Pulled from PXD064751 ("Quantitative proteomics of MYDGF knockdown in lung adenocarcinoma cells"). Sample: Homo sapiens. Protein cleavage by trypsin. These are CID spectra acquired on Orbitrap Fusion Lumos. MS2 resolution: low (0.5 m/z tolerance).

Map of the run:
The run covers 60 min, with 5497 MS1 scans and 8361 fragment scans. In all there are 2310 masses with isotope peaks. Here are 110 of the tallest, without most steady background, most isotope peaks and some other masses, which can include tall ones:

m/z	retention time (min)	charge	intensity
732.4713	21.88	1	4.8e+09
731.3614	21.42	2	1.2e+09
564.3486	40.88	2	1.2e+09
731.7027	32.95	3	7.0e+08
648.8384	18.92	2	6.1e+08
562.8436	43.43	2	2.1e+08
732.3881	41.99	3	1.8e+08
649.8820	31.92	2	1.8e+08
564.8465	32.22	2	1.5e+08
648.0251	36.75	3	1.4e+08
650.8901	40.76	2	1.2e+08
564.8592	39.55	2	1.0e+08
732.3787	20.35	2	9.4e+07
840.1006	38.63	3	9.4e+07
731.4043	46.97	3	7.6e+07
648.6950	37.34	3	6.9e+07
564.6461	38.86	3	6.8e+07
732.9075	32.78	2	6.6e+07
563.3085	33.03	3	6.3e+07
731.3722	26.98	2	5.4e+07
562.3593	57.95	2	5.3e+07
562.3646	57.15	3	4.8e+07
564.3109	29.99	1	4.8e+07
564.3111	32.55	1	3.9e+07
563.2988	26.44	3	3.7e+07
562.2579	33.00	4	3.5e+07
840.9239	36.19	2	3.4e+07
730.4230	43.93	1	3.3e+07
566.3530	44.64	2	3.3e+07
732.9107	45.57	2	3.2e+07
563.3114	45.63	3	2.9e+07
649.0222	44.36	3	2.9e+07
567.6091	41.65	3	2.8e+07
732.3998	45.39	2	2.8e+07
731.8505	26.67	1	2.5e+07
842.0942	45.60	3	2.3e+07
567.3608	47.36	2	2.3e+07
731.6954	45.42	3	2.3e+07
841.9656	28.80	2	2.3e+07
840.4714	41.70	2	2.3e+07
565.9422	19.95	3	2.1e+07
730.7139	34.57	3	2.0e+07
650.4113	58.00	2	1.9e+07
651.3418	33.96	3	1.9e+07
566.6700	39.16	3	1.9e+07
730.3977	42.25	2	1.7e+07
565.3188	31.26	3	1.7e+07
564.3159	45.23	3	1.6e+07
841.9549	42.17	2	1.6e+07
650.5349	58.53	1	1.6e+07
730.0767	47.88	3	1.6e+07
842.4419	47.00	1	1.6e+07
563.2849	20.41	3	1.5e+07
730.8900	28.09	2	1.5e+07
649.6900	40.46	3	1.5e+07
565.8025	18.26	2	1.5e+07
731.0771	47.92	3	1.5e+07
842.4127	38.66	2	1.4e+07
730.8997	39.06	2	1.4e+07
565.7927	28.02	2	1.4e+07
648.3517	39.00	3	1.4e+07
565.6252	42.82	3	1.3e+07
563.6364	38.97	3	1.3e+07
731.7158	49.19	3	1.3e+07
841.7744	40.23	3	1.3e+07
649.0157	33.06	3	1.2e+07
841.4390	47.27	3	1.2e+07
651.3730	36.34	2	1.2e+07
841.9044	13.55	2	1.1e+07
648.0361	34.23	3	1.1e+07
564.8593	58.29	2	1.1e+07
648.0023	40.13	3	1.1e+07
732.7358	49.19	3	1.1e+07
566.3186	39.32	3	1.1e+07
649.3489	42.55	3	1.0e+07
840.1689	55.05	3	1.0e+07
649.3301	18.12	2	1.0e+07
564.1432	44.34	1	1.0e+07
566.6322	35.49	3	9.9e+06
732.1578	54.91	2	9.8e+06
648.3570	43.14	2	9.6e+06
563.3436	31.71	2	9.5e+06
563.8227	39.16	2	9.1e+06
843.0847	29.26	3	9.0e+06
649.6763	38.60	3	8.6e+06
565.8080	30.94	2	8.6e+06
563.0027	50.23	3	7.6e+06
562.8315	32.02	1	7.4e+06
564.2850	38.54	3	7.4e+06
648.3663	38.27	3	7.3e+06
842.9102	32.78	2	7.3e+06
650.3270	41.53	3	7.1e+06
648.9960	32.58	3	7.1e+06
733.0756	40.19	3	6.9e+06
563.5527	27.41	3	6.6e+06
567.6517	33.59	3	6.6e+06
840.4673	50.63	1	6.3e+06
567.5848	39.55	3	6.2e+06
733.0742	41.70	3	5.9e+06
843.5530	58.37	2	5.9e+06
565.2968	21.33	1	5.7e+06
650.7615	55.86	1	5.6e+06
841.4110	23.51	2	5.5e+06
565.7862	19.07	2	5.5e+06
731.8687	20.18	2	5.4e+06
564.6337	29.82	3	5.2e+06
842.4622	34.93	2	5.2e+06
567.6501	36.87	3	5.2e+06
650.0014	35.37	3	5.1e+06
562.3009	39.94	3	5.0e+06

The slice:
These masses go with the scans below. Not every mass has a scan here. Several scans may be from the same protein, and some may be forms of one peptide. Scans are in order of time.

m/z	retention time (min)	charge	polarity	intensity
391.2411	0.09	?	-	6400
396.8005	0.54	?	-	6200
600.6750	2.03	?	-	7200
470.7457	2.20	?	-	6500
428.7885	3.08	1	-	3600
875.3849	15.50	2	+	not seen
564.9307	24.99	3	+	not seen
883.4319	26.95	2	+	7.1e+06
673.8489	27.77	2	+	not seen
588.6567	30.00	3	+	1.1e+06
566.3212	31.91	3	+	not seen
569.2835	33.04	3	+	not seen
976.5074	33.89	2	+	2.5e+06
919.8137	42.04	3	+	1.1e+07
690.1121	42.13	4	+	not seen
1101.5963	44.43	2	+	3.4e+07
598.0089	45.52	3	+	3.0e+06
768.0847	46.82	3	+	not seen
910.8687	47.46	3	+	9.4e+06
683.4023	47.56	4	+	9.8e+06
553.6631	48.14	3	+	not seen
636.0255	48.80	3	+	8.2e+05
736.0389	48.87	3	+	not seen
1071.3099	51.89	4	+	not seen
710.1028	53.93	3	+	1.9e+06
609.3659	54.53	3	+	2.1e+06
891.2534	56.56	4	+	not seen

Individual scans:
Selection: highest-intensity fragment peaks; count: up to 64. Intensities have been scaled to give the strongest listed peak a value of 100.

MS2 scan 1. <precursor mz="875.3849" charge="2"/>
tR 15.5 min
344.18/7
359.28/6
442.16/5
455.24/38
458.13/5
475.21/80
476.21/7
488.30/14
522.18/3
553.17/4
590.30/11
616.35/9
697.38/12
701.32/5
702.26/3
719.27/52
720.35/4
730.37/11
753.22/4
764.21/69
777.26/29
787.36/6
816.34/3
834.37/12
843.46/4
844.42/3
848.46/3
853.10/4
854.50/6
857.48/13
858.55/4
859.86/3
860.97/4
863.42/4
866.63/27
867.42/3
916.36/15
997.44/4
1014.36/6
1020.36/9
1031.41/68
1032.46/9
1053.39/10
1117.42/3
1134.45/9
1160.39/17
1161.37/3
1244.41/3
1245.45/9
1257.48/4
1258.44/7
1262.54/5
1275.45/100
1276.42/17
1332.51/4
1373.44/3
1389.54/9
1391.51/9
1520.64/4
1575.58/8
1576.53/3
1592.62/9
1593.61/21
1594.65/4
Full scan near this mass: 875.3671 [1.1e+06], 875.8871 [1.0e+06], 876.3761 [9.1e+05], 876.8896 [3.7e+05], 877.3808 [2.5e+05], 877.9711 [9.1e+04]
Peak identities: 344.18 y2-NH3 | 359.28 b1 | 458.13 y4-NH3 | 475.21 y4 | 476.21 y4 13C | 488.30 b2 | 590.30 y5 | 616.35 b3 | 701.32 y6-H2O | 719.27 y6 | 720.35 y6 13C | 730.37 b4 | 787.36 b5 | 816.34 y7-H2O | 834.37 y7 | 866.63 p-H2O 2+ | 916.36 b6 | 1014.36 b7-NH3 | 1020.36 y9 | 1031.41 b7 | 1032.46 b7 13C | 1117.42 y10-NH3 | 1134.45 y10 | 1160.39 b8 | 1161.37 b8 13C | 1244.41 y11-H2O | 1245.45 y11-NH3 | 1257.48 b9-H2O | 1258.44 b9-NH3 | 1262.54 y11 | 1275.45 b9 | 1276.42 b9 13C | 1332.51 b10 | 1373.44 y12-H2O | 1389.54 b11 | 1391.51 y12 | 1575.58 b12 | 1576.53 b12 13C
Best candidate: (+229.16)-EEQNGEDEDGGWR 0.99
Protein: GRB10-interacting GYF protein 2 (GIGYF2, Q6Y7W6)

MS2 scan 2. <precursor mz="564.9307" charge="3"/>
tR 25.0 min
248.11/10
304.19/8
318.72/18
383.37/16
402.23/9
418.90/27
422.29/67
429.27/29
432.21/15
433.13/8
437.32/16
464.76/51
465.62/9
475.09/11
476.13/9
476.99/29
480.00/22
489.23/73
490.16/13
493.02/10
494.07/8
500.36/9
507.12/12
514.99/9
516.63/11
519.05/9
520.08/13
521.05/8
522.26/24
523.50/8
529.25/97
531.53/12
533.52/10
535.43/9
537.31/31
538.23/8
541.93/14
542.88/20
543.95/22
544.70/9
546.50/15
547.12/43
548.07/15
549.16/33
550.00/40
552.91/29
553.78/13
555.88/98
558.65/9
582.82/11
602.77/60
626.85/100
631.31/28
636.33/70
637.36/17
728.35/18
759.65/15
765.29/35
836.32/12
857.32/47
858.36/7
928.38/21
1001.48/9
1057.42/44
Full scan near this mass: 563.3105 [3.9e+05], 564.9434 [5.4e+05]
Peak identities: 304.19 y2 | 318.72 y5 2+ | 383.37 y6 2+ | 402.23 b2 | 418.90 y7 2+ | 432.21 y3 | 464.76 b6 2+ | 489.23 y4 | 490.16 y4 13C | 529.25 b7 2+ | 537.31 a3 | 602.77 b8 2+ | 631.31 b9 2+ | 636.33 y5 | 637.36 y5 13C | 728.35 b4 | 765.29 y6 | 836.32 y7 | 857.32 b5 | 858.36 b5 13C | 928.38 b6 | 1057.42 b7
Best candidate: (+229.16)-DGYYEAEFGQER 0.99
Protein: Proto-oncogene c-Rel (REL, Q04864)

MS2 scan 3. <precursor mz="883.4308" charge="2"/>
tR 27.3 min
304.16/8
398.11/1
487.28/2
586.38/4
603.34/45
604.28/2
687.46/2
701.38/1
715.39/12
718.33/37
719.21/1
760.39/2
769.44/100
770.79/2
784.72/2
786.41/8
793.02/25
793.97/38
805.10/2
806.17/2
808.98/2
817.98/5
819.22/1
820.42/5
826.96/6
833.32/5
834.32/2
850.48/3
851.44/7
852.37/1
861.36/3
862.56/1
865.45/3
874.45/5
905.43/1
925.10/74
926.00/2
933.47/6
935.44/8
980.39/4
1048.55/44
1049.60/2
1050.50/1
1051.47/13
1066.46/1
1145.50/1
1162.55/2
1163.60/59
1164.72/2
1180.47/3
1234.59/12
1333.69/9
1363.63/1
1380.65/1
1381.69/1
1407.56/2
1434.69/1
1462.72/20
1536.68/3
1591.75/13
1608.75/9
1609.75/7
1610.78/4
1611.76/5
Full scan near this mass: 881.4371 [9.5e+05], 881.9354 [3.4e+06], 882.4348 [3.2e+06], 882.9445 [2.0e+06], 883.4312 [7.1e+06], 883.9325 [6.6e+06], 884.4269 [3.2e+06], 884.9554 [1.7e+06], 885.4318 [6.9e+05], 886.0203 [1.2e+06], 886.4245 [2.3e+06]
Peak identities: 304.16 y2 | 586.38 b3 | 603.34 y5 | 604.28 y5 13C | 687.46 a4 | 715.39 b4 | 718.33 y6 | 719.21 y6 13C | 769.44 b5-NH3 or y11 2+ | 786.41 b5 | 817.98 y12-H2O 2+ | 826.96 y12 2+ | 833.32 y7 | 834.32 y7 13C | 874.45 p-H2O 2+ | 933.47 b6 | 980.39 y8 | 1048.55 b7 | 1049.60 b7 13C | 1051.47 y9 | 1145.50 b8-H2O | 1162.55 y10-H2O | 1163.60 b8 | 1164.72 b8 13C | 1180.47 y10 | 1234.59 b9 | 1333.69 b10 | 1462.72 b11 | 1591.75 b12
Best candidate: (+42.01)-ADK(+229.16)EAFDDAVEER 0.99
Protein: a variant or close relative of Histone-binding protein RBBP4 (RBBP4, Q09028)

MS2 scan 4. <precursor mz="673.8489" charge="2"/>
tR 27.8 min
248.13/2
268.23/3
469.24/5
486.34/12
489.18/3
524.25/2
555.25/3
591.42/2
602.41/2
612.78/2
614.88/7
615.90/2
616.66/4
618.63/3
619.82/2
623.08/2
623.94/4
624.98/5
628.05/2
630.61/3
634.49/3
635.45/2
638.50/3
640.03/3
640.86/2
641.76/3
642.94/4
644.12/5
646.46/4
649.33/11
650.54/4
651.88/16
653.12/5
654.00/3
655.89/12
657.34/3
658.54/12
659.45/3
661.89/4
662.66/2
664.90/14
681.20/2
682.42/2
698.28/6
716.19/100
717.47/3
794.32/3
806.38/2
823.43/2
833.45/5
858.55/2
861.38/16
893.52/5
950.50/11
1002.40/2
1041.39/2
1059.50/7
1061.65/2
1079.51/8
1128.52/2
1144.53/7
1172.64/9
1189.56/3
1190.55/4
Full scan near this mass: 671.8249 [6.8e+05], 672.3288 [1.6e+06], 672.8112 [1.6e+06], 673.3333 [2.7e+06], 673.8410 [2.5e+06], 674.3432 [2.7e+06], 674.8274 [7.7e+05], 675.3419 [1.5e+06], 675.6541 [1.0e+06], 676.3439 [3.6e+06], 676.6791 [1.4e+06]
Peak identities: -
Best candidate: no peptide assigned

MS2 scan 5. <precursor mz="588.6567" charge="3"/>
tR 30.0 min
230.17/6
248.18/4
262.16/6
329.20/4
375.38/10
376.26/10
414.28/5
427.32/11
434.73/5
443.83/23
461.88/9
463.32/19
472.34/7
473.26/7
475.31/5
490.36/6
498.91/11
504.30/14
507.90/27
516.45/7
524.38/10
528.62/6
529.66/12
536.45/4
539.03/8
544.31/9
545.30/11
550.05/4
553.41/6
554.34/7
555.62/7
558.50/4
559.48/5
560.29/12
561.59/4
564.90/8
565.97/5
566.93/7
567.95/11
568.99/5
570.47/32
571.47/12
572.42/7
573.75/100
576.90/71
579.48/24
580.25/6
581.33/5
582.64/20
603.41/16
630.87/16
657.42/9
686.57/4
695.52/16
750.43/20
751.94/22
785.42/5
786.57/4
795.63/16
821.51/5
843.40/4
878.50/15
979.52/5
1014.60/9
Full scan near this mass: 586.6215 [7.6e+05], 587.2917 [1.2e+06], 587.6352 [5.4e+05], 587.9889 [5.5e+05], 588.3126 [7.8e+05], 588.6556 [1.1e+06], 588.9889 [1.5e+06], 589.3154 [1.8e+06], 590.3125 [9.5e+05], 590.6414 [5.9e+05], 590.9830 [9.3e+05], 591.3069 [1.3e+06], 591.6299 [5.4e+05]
Peak identities: 262.16 y2 | 375.38 y3 | 414.28 b2 | 443.83 b6 2+ | 463.32 b7-H2O 2+ | 472.34 b7 2+ | 490.36 y9 2+ | 498.91 b8-H2O 2+ | 504.30 y4 | 507.90 b8 2+ | 545.30 y10-H2O 2+ | 554.34 y10 2+ | 582.64 p-H2O 3+ | 603.41 y5 | 630.87 b10 2+ | 657.42 b4 | 695.52 b11 2+ | 750.43 y6 | 751.94 b12 2+ | 785.42 b5 | 795.63 b13 2+ | 821.51 y7 | 878.50 y8 | 979.52 y9 | 1014.60 b8
Best candidate: (+229.16)-AIN(+0.98)QQTGAFVEISR 0.65 or (+229.16)-AINQ(+0.98)QTGAFVEISR 0.30
Positional isomers that this scan does not fully resolve.
Protein: Far upstream element-binding protein 2 (KHSRP, Q92945)

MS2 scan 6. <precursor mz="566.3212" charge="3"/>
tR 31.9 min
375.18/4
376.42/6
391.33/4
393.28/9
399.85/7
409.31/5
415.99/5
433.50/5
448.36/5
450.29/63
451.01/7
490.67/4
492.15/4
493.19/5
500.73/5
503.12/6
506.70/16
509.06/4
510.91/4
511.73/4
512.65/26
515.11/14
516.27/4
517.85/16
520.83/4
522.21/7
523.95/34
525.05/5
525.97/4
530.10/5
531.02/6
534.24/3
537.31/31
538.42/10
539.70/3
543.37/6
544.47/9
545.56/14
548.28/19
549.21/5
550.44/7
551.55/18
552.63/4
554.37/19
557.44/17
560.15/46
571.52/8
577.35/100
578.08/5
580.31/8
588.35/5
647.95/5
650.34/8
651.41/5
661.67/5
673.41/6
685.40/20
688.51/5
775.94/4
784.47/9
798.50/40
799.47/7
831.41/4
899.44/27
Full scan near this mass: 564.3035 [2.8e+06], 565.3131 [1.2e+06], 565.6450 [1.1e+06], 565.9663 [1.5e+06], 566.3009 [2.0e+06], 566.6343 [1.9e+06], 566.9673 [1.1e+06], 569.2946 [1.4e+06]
Peak identities: 375.18 y3 | 450.29 y8 2+ | 506.70 y9 2+ | 512.65 b7 2+ | 673.41 y6 | 685.40 b4 | 798.50 b5 | 799.47 b5 13C | 899.44 y8
Best candidate: (+229.16)-QLVDIPEGQLEAR 0.90
Protein: Sulfhydryl oxidase 1 (QSOX1, O00391)

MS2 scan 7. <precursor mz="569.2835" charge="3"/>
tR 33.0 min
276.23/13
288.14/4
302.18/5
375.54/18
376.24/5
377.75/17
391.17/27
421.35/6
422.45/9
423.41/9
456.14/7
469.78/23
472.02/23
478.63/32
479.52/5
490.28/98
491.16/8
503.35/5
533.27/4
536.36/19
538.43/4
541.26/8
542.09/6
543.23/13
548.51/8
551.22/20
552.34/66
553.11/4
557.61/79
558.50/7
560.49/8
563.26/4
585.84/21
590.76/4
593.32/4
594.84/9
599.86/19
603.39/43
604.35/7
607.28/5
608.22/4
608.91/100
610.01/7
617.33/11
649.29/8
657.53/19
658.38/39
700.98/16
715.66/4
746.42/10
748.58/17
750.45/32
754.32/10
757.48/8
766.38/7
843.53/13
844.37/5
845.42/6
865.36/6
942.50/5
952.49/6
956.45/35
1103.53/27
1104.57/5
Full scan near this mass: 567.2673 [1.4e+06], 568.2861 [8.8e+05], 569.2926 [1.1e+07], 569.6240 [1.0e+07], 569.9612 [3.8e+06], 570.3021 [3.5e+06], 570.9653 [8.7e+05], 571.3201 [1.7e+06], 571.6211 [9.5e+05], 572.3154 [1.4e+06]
Peak identities: 276.23 y2 | 302.18 y5 2+ | 375.54 y6 2+ | 377.75 b4 2+ | 391.17 y3 | 469.78 b6-H2O 2+ | 478.63 b6 2+ | 490.28 y4 | 491.16 y4 13C | 541.26 y9-H2O 2+ | 543.23 b7-H2O 2+ | 552.34 b7 2+ | 599.86 b8-H2O 2+ | 603.39 y5 | 604.35 y5 13C | 607.28 b3 | 608.91 b8 2+ | 658.38 b9 2+ | 750.45 y6 | 754.32 b4 | 757.48 b11-H2O 2+ | 766.38 b11 2+ | 865.36 y7 | 952.49 y8 | 956.45 b6 | 1103.53 b7 | 1104.57 b7 13C
Best candidate: (+229.16)-TFEM(+15.99)SDFIVDTR 0.99
Protein: Filamin-B (FLNB, O75369)

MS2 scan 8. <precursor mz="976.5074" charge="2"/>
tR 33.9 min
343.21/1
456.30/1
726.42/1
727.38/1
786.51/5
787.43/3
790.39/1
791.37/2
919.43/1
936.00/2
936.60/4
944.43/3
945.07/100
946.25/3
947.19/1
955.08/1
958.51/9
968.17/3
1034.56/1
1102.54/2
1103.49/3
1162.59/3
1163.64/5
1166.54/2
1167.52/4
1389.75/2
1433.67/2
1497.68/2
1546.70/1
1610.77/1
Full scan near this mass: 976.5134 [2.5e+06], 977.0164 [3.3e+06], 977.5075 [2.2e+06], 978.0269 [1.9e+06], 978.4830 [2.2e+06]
Peak identities: 343.21 b1 | 456.30 b2 | 786.51 b5 | 790.39 y6 | 1034.56 b7 | 1162.59 b8 | 1166.54 y9
Best candidate: (+229.16)-LITNDTFQPEIM(+15.99)ER 0.90
Protein: Erbin (ERBIN, Q96RT1)

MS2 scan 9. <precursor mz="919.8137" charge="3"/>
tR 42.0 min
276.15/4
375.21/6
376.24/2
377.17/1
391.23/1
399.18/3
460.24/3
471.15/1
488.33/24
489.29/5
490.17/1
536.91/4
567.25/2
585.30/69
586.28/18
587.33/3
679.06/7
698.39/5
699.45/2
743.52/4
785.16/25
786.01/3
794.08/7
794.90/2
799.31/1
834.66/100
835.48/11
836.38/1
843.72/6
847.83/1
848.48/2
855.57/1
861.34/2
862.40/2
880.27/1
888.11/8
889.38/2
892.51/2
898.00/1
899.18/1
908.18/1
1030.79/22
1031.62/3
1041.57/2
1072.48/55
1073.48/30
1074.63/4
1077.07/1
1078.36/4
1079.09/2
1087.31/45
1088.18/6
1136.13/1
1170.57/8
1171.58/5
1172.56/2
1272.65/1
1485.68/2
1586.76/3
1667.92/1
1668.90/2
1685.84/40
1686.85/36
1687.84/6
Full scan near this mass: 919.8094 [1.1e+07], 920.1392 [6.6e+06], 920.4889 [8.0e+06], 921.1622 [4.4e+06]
Peak identities: 276.15 y2 | 488.33 y4 or y8 2+ | 536.91 y9 2+ | 567.25 y5-H2O | 585.30 y5 | 587.33 b3 | 698.39 y6 | 699.45 y6 13C | 743.52 b10 2+ | 785.16 b11-H2O 2+ or y13-H2O 2+ | 794.08 b11 2+ | 834.66 b12-H2O 2+ | 1030.79 b15 2+ | 1041.57 b7 | 1072.48 y9 | 1073.48 y9 13C | 1087.31 b16 2+ | 1170.57 b8 | 1272.65 y11 | 1586.76 b11 | 1685.84 b12 | 1686.85 b12 13C
Best candidate: (+229.16)-M(+15.99)PIINNLEWETVPNYLPPDTR 0.99
Protein: rRNA methyltransferase 3, mitochondrial (MRM3, Q9HC36)

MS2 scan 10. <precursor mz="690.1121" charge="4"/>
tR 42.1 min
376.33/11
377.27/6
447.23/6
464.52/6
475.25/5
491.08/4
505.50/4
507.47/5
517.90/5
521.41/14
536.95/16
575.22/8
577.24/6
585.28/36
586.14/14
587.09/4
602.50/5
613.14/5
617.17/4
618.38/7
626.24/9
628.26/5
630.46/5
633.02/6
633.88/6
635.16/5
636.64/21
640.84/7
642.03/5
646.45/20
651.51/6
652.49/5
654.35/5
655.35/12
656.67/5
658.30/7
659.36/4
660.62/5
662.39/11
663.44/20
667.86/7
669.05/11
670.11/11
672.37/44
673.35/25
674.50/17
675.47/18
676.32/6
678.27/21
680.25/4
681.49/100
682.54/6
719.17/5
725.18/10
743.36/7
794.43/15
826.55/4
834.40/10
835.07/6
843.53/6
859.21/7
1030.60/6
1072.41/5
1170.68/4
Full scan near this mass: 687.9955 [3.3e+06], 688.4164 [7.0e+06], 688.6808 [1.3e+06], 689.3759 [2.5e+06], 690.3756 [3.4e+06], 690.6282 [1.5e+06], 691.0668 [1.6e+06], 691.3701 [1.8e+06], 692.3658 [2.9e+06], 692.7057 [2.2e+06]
Same neutral mass as scan 9, in a different charge state and at about the same time. Shared peaks include that scan's b8, b15 2+, y5, y9 and y9 2+.
Peak identities: 521.41 b7 2+ | 536.95 y9 2+ | 585.28 y5 | 586.14 y5 13C | 636.64 y11 2+ | 672.37 a4 | 681.49 y6-NH3 | 682.54 y6-NH3 13C | 834.40 b12-H2O 2+ | 1030.60 b15 2+ | 1072.41 y9 | 1170.68 b8
Best candidate: (+229.16)-M(+15.99)PIINNLEWETVPNYLPPDTR 0.90
Protein: rRNA methyltransferase 3, mitochondrial (MRM3, Q9HC36)

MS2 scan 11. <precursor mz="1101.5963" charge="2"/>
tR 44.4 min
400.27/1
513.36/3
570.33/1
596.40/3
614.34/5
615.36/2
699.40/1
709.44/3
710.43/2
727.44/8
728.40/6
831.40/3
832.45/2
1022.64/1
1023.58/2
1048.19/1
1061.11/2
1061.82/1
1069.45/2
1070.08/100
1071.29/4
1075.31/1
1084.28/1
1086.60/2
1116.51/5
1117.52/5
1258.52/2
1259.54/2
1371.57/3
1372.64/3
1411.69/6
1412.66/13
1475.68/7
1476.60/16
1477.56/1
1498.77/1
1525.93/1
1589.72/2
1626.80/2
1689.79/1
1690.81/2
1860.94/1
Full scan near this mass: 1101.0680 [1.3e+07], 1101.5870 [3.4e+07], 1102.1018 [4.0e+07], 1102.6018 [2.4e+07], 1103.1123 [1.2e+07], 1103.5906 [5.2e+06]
Peak identities: 400.27 b2 | 513.36 b3 | 596.40 b4-H2O | 614.34 b4 | 615.36 b4 13C | 709.44 b5-H2O | 727.44 b5 | 1069.45 b8-NH3 | 1086.60 b8 | 1116.51 y9 | 1412.66 b11-H2O | 1475.68 y12
Best candidate: (+229.16)-GLLTIPM(+15.99)DNTEVAQWLR 0.90
Protein: Golgi-specific brefeldin A-resistance guanine nucleotide exchange factor 1 (GBF1, Q92538)

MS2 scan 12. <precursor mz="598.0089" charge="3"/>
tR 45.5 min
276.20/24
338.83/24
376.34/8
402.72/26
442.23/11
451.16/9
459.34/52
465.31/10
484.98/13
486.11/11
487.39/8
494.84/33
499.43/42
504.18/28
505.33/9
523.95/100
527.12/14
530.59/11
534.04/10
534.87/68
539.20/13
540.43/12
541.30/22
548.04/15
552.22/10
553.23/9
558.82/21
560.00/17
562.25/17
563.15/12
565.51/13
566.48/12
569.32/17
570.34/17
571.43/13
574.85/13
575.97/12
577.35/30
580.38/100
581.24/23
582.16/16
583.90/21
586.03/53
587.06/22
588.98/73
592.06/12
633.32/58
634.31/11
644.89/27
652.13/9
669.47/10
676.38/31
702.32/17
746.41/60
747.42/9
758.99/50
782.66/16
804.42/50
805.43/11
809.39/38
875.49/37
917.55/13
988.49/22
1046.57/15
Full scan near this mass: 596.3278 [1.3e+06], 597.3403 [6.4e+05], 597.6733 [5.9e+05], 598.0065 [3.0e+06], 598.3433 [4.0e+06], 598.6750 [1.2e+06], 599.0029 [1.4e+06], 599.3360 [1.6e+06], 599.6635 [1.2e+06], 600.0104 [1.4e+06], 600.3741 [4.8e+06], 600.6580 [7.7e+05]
Peak identities: 276.20 y2 | 459.34 b6 2+ | 494.84 y8 2+ | 504.18 y4 | 505.33 y4 13C | 523.95 b7 2+ | 558.82 y9 2+ | 577.35 b3 | 580.38 b8 2+ | 592.06 p-H2O 3+ | 633.32 y5 | 634.31 y5 13C | 644.89 b9 2+ | 676.38 b4 | 702.32 b10 2+ | 746.41 y6 or y12 2+ | 758.99 b11 2+ | 804.42 b5 | 805.43 b5 13C | 809.39 b12 2+ | 875.49 y7 | 917.55 b6 | 988.49 y8 | 1046.57 b7
Best candidate: (+229.16)-AYIVQLQ(+0.98)IEDLTR 0.99
Protein: Splicing factor 1 (SF1, Q15637)

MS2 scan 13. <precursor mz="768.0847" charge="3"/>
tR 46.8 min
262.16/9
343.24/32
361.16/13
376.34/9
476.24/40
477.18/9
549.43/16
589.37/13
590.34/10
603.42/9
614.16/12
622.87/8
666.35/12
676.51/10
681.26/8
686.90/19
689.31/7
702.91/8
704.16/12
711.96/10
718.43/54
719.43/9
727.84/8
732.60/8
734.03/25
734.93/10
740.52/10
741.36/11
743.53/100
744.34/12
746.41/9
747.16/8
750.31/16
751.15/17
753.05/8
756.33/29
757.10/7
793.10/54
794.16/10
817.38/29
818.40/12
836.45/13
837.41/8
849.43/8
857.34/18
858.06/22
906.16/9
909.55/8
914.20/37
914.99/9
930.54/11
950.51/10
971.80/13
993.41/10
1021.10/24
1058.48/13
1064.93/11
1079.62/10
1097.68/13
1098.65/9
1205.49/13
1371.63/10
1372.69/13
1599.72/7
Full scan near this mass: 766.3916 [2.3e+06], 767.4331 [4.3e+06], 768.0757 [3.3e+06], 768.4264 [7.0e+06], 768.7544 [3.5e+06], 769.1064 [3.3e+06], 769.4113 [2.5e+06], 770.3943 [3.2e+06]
Peak identities: 262.16 y2 | 343.24 b1 | 361.16 y3 | 476.24 y4 | 477.18 y4 13C | 549.43 b8 2+ | 589.37 y5 | 603.42 y10 2+ | 622.87 b9 2+ | 666.35 b4 | 686.90 b10 2+ | 718.43 y6 | 719.43 y6 13C | 734.03 y12 2+ | 743.53 b11 2+ | 793.10 b12 2+ | 817.38 y7 | 818.40 y7 13C | 836.45 b6 | 837.41 b6 13C | 857.34 b13 2+ | 914.20 b14 2+ | 930.54 y8 | 950.51 b7 | 1021.10 b16 2+ | 1058.48 y9 | 1079.62 b8-H2O | 1097.68 b8 | 1098.65 b8 13C | 1205.49 y10 | 1372.69 b10
Best candidate: (+229.16)-LPPEVANFM(+15.99)QLVELDVSR 0.99
Protein: Protein scribble homolog (SCRIB, Q14160)

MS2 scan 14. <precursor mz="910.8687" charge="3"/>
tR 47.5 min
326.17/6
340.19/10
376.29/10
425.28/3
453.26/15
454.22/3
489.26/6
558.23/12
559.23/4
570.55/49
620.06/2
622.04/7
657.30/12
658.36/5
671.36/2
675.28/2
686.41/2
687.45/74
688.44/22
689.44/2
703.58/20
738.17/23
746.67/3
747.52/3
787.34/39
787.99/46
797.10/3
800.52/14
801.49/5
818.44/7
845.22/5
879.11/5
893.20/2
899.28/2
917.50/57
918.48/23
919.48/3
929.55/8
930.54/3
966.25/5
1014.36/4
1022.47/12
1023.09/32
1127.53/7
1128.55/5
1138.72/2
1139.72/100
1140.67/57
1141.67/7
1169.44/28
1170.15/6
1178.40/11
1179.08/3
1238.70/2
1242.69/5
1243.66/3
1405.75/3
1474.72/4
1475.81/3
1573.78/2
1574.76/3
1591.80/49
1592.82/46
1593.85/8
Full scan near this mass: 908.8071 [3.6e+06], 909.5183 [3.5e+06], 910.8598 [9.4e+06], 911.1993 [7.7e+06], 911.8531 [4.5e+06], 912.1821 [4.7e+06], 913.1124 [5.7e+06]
Peak identities: 376.29 y1 | 453.26 b2-H2O | 489.26 y2 | 570.55 y8 2+ | 620.06 y9 2+ | 671.36 b4 | 687.45 y4 | 688.44 y4 13C | 703.58 b10 2+ | 738.17 b11-H2O 2+ | 787.34 b12-H2O 2+ | 800.52 y5 | 818.44 b5 | 917.50 b6 | 918.48 b6 13C | 929.55 y6 | 930.54 y6 13C | 1022.47 b16 2+ | 1127.53 b8 | 1128.55 b8 13C | 1139.72 y8 | 1140.67 y8 13C | 1169.44 b19-H2O 2+ | 1178.40 b19 2+ or y19-H2O 2+ | 1238.70 y9 | 1242.69 b9 | 1243.66 b9 13C | 1405.75 b10 | 1474.72 b11-H2O | 1475.81 b11-H2O 13C | 1573.78 b12-H2O | 1574.76 b12-NH3 | 1591.80 b12 | 1592.82 b12 13C
Best candidate: (+229.16)-QLAEFVPLDYSVPIEIPTIK(+229.16) 0.99
Protein: Large ribosomal subunit protein mL65 (MRPS30, Q9NP92)

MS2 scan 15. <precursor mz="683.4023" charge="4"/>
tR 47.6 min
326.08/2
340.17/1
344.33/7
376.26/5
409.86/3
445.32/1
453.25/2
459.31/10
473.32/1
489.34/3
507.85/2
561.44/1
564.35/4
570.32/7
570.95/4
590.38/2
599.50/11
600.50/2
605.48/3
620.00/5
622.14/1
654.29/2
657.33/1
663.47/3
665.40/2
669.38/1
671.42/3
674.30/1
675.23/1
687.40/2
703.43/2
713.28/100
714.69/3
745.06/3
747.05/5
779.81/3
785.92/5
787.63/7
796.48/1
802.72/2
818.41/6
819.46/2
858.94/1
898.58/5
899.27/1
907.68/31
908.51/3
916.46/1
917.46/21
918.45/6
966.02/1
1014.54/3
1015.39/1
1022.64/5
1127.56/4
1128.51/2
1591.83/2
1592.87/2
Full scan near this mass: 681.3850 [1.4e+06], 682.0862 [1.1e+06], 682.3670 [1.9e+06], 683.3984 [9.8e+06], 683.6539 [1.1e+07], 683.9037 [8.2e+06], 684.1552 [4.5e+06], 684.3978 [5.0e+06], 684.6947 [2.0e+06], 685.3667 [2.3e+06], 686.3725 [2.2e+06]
Same neutral mass as scan 14, at another charge and at about the same time. The peaks in common include that scan's b8, b10 2+, b12, b16 2+, y1, y2, y8 2+ and y9 2+.
Peak identities: 344.33 y4 2+ | 376.26 y1 | 459.31 b6 2+ | 489.34 y2 | 564.35 b8 2+ | 570.32 y8 2+ | 590.38 y3 | 620.00 y9 2+ | 663.47 y10 2+ | 671.42 b4 | 703.43 b10 2+ | 745.06 y11 2+ | 747.05 b11 2+ | 787.63 b12-H2O 2+ | 818.41 b5 | 819.46 b5 13C | 898.58 y14-H2O 2+ | 907.68 y14 2+ | 917.46 b6 | 918.45 b6 13C | 1014.54 b7 | 1015.39 b7 13C | 1022.64 b16 2+ | 1127.56 b8 | 1128.51 b8 13C | 1591.83 b12 | 1592.87 b12 13C
Best candidate: (+229.16)-QLAEFVPLDYSVPIEIPTIK(+229.16) 0.99
Protein: Large ribosomal subunit protein mL65 (MRPS30, Q9NP92)

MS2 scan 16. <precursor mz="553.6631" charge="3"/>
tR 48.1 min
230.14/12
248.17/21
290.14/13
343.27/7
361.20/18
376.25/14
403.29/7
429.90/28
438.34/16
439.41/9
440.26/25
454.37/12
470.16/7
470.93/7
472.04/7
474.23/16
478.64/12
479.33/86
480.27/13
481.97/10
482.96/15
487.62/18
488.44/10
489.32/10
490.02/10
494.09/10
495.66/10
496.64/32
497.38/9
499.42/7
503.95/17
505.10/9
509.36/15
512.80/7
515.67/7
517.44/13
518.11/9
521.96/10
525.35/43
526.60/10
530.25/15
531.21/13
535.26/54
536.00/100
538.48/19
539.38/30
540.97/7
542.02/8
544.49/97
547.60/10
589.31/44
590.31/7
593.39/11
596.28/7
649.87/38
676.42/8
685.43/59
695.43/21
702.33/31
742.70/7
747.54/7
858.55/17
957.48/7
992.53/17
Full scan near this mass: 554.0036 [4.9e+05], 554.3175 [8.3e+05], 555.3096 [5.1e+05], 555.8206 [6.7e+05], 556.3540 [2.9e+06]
Peak identities: 290.14 y2 | 343.27 b1 | 361.20 y3 | 429.90 b6 2+ | 474.23 y4 | 479.33 b7 2+ or b3-H2O | 482.96 y8 2+ | 497.38 b3 | 536.00 b8 2+ | 547.60 p-H2O 3+ | 589.31 y5 | 590.31 y5 13C | 593.39 b9 2+ | 596.28 b4 | 649.87 b10 2+ | 676.42 b11-H2O 2+ | 685.43 b11 2+ | 695.43 b5 | 702.33 y6 | 858.55 b6 | 957.48 b7
Best candidate: (+229.16)-LGPVVYVLDLADR 0.99
Protein: E3 ubiquitin-protein ligase MARCHF5 (MARCHF5, Q9NX47)

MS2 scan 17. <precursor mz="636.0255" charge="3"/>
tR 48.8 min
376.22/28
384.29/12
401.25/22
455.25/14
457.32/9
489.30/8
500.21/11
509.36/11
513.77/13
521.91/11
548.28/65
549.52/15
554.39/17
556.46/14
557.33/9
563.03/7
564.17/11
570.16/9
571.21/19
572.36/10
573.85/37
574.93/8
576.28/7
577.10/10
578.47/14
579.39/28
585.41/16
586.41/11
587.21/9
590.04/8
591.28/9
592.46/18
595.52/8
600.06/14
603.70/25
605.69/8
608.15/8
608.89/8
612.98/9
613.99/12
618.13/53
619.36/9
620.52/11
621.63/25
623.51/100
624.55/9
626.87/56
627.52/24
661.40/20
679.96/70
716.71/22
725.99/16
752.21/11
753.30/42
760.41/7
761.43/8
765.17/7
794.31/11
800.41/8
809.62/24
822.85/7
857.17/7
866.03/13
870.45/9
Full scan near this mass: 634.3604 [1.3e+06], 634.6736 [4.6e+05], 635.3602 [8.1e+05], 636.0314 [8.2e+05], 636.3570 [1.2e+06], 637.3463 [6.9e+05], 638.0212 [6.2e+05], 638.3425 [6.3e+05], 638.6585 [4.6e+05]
Peak identities: 384.29 b2-H2O or y3-NH3 | 401.25 y3 | 509.36 b7 2+ | 548.28 y4 | 573.85 b8 2+ | 623.51 b9 2+ | 661.40 y5 | 679.96 b10 2+ | 753.30 y12 2+ or b11 2+ | 760.41 y6 | 870.45 b6
Best candidate: (+229.16)-GDLIIEFEVIFPER 0.90
Protein: DnaJ homolog subfamily B member 1 (DNAJB1, P25685)

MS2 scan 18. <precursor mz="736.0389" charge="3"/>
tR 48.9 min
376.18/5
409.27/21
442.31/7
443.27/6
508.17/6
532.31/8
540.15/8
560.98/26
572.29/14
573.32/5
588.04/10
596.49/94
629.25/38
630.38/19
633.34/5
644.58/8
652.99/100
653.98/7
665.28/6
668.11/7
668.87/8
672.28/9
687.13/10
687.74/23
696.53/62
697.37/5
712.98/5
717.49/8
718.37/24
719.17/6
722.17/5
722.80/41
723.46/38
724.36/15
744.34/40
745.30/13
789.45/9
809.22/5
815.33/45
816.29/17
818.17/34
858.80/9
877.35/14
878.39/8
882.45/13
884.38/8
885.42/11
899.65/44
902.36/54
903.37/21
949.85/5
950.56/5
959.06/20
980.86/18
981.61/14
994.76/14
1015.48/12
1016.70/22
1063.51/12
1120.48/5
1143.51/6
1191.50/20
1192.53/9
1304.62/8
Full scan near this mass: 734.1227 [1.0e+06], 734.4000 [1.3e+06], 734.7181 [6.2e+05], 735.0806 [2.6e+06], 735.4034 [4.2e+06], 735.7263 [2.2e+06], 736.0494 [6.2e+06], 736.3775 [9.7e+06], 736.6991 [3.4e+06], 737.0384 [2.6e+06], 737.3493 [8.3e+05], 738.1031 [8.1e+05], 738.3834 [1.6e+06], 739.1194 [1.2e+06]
Peak identities: 409.27 y3 | 508.17 y9 2+ | 572.29 y4 | 573.32 y4 13C | 596.49 b8 2+ | 629.25 y5 | 630.38 y5 13C | 652.99 b9 2+ | 665.28 y12 2+ | 696.53 b10 2+ | 722.80 b11-H2O 2+ | 744.34 y6 | 745.30 y6 13C | 789.45 b12 2+ | 815.33 y7 | 816.29 y7 13C | 818.17 b13 2+ | 877.35 b5 | 878.39 b5 13C | 884.38 y8-H2O | 899.65 b14 2+ | 902.36 y8 | 903.37 y8 13C | 980.86 b15 2+ | 1015.48 y9 | 1016.70 b16 2+ | 1063.51 b6 | 1120.48 b7 | 1143.51 y11 | 1191.50 b8 | 1192.53 b8 13C | 1304.62 b9
Best candidate: (+229.16)-LWSNFWGALSADGYYAR 0.99
Protein: Procollagen-lysine,2-oxoglutarate 5-dioxygenase 1 (PLOD1, Q02809)

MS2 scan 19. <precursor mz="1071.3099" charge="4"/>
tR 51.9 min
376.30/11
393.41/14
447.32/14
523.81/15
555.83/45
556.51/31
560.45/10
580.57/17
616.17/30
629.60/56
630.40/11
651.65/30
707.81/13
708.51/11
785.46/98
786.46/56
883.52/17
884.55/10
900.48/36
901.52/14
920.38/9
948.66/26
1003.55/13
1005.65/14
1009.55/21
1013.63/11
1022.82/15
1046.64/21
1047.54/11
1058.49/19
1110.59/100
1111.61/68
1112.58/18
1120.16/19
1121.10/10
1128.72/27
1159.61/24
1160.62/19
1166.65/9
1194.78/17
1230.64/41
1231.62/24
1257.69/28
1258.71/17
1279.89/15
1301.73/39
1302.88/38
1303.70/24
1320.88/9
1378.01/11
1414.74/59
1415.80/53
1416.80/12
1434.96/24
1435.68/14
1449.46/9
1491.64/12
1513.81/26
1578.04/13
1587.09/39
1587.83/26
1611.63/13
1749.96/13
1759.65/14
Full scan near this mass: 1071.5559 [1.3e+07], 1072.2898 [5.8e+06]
Peak identities: 376.30 y1 | 393.41 y5 2+ | 447.32 y2 | 555.83 y8 2+ | 560.45 y3 | 629.60 y9 2+ | 785.46 y5 | 786.46 y5 13C | 883.52 b6 | 884.55 b6 13C | 900.48 y6 | 901.52 y6 13C | 948.66 y15 2+ | 1013.63 y7 | 1022.82 b17 2+ | 1046.64 b7 | 1047.54 b7 13C | 1110.59 y8 | 1111.61 y8 13C | 1120.16 y18 2+ | 1128.72 b19-H2O 2+ | 1159.61 b8 | 1160.62 b8 13C | 1230.64 b9 | 1231.62 b9 13C | 1257.69 y9 | 1258.71 y9 13C | 1301.73 b10 | 1302.88 b10 13C | 1378.01 y23 2+ | 1414.74 b11 | 1415.80 b11 13C | 1434.96 y24 2+ | 1491.64 y25 2+ | 1587.09 b27 2+ | 1587.83 y12-NH3
Best candidate: (+229.16)-ALELLNYLAALNDDGDLTELGSM(+15.99)M(+15.99)AEFPLDPQLAK(+229.16) 0.99
Protein: ATP-dependent RNA helicase DHX15 (DHX15, O43143)

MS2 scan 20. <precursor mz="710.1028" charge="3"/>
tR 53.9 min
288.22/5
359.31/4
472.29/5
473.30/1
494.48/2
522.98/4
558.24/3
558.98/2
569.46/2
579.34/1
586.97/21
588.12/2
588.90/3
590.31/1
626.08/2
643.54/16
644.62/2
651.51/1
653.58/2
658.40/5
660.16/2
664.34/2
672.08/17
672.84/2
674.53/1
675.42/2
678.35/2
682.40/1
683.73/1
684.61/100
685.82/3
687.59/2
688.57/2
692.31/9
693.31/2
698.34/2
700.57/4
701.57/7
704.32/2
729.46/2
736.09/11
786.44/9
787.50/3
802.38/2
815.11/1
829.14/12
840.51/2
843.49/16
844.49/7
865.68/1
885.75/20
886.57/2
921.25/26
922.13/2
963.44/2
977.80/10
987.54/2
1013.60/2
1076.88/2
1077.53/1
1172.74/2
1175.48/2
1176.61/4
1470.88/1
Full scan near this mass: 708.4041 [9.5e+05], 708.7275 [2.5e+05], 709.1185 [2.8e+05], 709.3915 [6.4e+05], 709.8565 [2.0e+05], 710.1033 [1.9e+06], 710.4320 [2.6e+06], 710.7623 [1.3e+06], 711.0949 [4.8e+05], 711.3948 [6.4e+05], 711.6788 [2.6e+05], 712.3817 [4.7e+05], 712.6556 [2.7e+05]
Peak identities: 288.22 y2 | 359.31 y3 | 472.29 y4 | 473.30 y4 13C | 522.98 b8 2+ | 558.24 b9 2+ | 586.97 b10 2+ | 643.54 b11 2+ | 658.40 y5 | 672.08 b12 2+ | 700.57 b13 2+ | 701.57 y14 2+ | 729.46 y6 | 736.09 b14 2+ | 786.44 y7 | 787.50 y7 13C | 829.14 b15 2+ | 843.49 y8 | 844.49 y8 13C | 885.75 b16 2+ | 921.25 b17 2+ | 977.80 b18 2+ | 1013.60 y10 | 1172.74 b10 | 1470.88 b14
Best candidate: (+229.16)-LLITGLFGAGLGGAWLALR 0.90
Protein: Protein SCO2 homolog, mitochondrial (SCO2, O43819)

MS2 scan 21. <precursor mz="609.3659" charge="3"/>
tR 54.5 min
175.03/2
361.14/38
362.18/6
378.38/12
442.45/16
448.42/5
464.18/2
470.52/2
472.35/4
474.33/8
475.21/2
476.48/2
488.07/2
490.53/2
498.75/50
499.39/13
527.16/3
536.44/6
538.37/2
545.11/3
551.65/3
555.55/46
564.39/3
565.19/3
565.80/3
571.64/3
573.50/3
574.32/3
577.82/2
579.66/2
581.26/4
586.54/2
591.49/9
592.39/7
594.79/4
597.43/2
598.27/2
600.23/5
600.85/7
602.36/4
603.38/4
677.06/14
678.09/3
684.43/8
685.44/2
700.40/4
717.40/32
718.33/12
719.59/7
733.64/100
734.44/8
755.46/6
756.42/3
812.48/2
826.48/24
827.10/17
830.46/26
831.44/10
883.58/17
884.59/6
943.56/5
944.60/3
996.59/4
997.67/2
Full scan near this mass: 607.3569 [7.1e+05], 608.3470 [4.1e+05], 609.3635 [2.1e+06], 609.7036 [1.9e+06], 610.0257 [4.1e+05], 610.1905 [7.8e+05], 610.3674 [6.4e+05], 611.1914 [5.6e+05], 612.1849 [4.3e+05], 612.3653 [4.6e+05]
Peak identities: 361.14 y2 | 362.18 y2 13C | 378.38 b5 2+ | 442.45 b6 2+ or b2 | 472.35 y7 2+ | 474.33 y3 | 475.21 y3 13C | 498.75 b7 2+ | 536.44 y8 2+ | 555.55 b8 2+ | 602.36 y4 | 677.06 b10 2+ | 684.43 b4 | 685.44 b4 13C | 700.40 y5-NH3 | 717.40 y5 | 718.33 y5 13C | 733.64 b11 2+ | 755.46 b5 | 756.42 b5 13C | 812.48 y6-H2O | 826.48 b12 2+ | 830.46 y6 | 831.44 y6 13C | 883.58 b6 | 884.59 b6 13C | 943.56 y7 | 944.60 y7 13C | 996.59 b7 | 997.67 b7 13C
Best candidate: (+229.16)-VLELAQLLDQIWR 0.99
Protein: Cleavage and polyadenylation specificity factor subunit 2 (CPSF2, Q9P2I0)

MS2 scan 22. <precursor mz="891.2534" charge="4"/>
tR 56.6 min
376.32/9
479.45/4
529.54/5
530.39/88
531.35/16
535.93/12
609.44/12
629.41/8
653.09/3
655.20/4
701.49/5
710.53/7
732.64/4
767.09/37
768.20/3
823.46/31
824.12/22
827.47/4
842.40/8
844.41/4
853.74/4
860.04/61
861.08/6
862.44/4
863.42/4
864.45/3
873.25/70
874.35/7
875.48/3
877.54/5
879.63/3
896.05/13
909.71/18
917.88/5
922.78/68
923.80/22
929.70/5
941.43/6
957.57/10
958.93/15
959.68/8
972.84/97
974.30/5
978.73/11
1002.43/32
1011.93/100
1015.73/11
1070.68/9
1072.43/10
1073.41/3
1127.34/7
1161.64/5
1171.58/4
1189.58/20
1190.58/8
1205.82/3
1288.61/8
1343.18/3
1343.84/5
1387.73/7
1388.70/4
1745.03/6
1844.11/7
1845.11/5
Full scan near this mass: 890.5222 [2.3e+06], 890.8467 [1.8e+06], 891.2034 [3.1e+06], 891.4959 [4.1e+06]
Peak identities: 376.32 y1 | 530.39 y3 | 531.35 y3 13C | 535.93 b8 2+ | 609.44 b9 2+ | 629.41 y4 | 767.09 b12 2+ | 823.46 b13 2+ | 844.41 b6 | 860.04 y14 2+ | 873.25 b14 2+ | 877.54 y6 | 909.71 y15 2+ | 922.78 b15 2+ | 929.70 a7 | 957.57 b7 | 958.93 y16 2+ | 1015.73 y17 2+ | 1070.68 b8 or b18 2+ | 1072.43 y18 2+ | 1127.34 b19 2+ | 1343.18 b23 2+ | 1745.03 b14 | 1844.11 b15 | 1845.11 b15 13C
Best candidate: (+229.16)-FPLDAAIIFSDILVVPQALGM(+15.99)EVTM(+15.99)VPGK(+229.16) 0.90
Protein: Uroporphyrinogen decarboxylase (UROD, P06132)

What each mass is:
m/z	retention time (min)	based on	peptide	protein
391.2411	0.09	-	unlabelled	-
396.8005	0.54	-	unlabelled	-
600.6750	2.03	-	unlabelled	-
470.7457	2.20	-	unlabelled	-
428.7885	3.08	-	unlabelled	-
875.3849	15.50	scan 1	(+229.16)-EEQNGEDEDGGWR	GIGYF2
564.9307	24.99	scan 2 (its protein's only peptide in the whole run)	(+229.16)-DGYYEAEFGQER	REL (rests on one peptide)
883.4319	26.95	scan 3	(+42.01)-ADK(+229.16)EAFDDAVEER	a variant or close relative of RBBP4
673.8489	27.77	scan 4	unlabelled	-
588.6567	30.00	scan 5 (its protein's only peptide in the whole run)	(+229.16)-AIN(+0.98)QQTGAFVEISR (site uncertain)	KHSRP (rests on one peptide)
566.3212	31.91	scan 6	(+229.16)-QLVDIPEGQLEAR	QSOX1
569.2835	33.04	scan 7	(+229.16)-TFEM(+15.99)SDFIVDTR	FLNB
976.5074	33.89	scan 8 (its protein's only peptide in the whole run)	(+229.16)-LITNDTFQPEIM(+15.99)ER	ERBIN (rests on one peptide)
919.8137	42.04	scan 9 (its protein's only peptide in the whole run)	(+229.16)-M(+15.99)PIINNLEWETVPNYLPPDTR	MRM3 (rests on one peptide)
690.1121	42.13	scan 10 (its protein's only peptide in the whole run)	(+229.16)-M(+15.99)PIINNLEWETVPNYLPPDTR	MRM3 (rests on one peptide)
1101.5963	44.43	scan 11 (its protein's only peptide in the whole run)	(+229.16)-GLLTIPM(+15.99)DNTEVAQWLR	GBF1 (rests on one peptide)
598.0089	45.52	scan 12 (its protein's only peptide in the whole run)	(+229.16)-AYIVQLQ(+0.98)IEDLTR	SF1 (rests on one peptide)
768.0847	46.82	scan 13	(+229.16)-LPPEVANFM(+15.99)QLVELDVSR	SCRIB
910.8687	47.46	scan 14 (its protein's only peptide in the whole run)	(+229.16)-QLAEFVPLDYSVPIEIPTIK(+229.16)	MRPS30 (rests on one peptide)
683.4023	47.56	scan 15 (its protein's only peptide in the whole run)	(+229.16)-QLAEFVPLDYSVPIEIPTIK(+229.16)	MRPS30 (rests on one peptide)
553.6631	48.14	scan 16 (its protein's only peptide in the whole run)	(+229.16)-LGPVVYVLDLADR	MARCHF5 (rests on one peptide)
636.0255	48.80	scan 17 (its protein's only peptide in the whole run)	(+229.16)-GDLIIEFEVIFPER	DNAJB1 (rests on one peptide)
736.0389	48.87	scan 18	(+229.16)-LWSNFWGALSADGYYAR	PLOD1
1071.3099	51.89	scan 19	(+229.16)-ALELLNYLAALNDDGDLTELGSM(+15.99)M(+15.99)AEFPLDPQLAK(+229.16)	DHX15
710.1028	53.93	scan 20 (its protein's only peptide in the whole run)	(+229.16)-LLITGLFGAGLGGAWLALR	SCO2 (rests on one peptide)
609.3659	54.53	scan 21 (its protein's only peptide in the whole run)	(+229.16)-VLELAQLLDQIWR	CPSF2 (rests on one peptide)
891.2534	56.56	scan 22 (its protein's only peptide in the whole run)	(+229.16)-FPLDAAIIFSDILVVPQALGM(+15.99)EVTM(+15.99)VPGK(+229.16)	UROD (rests on one peptide)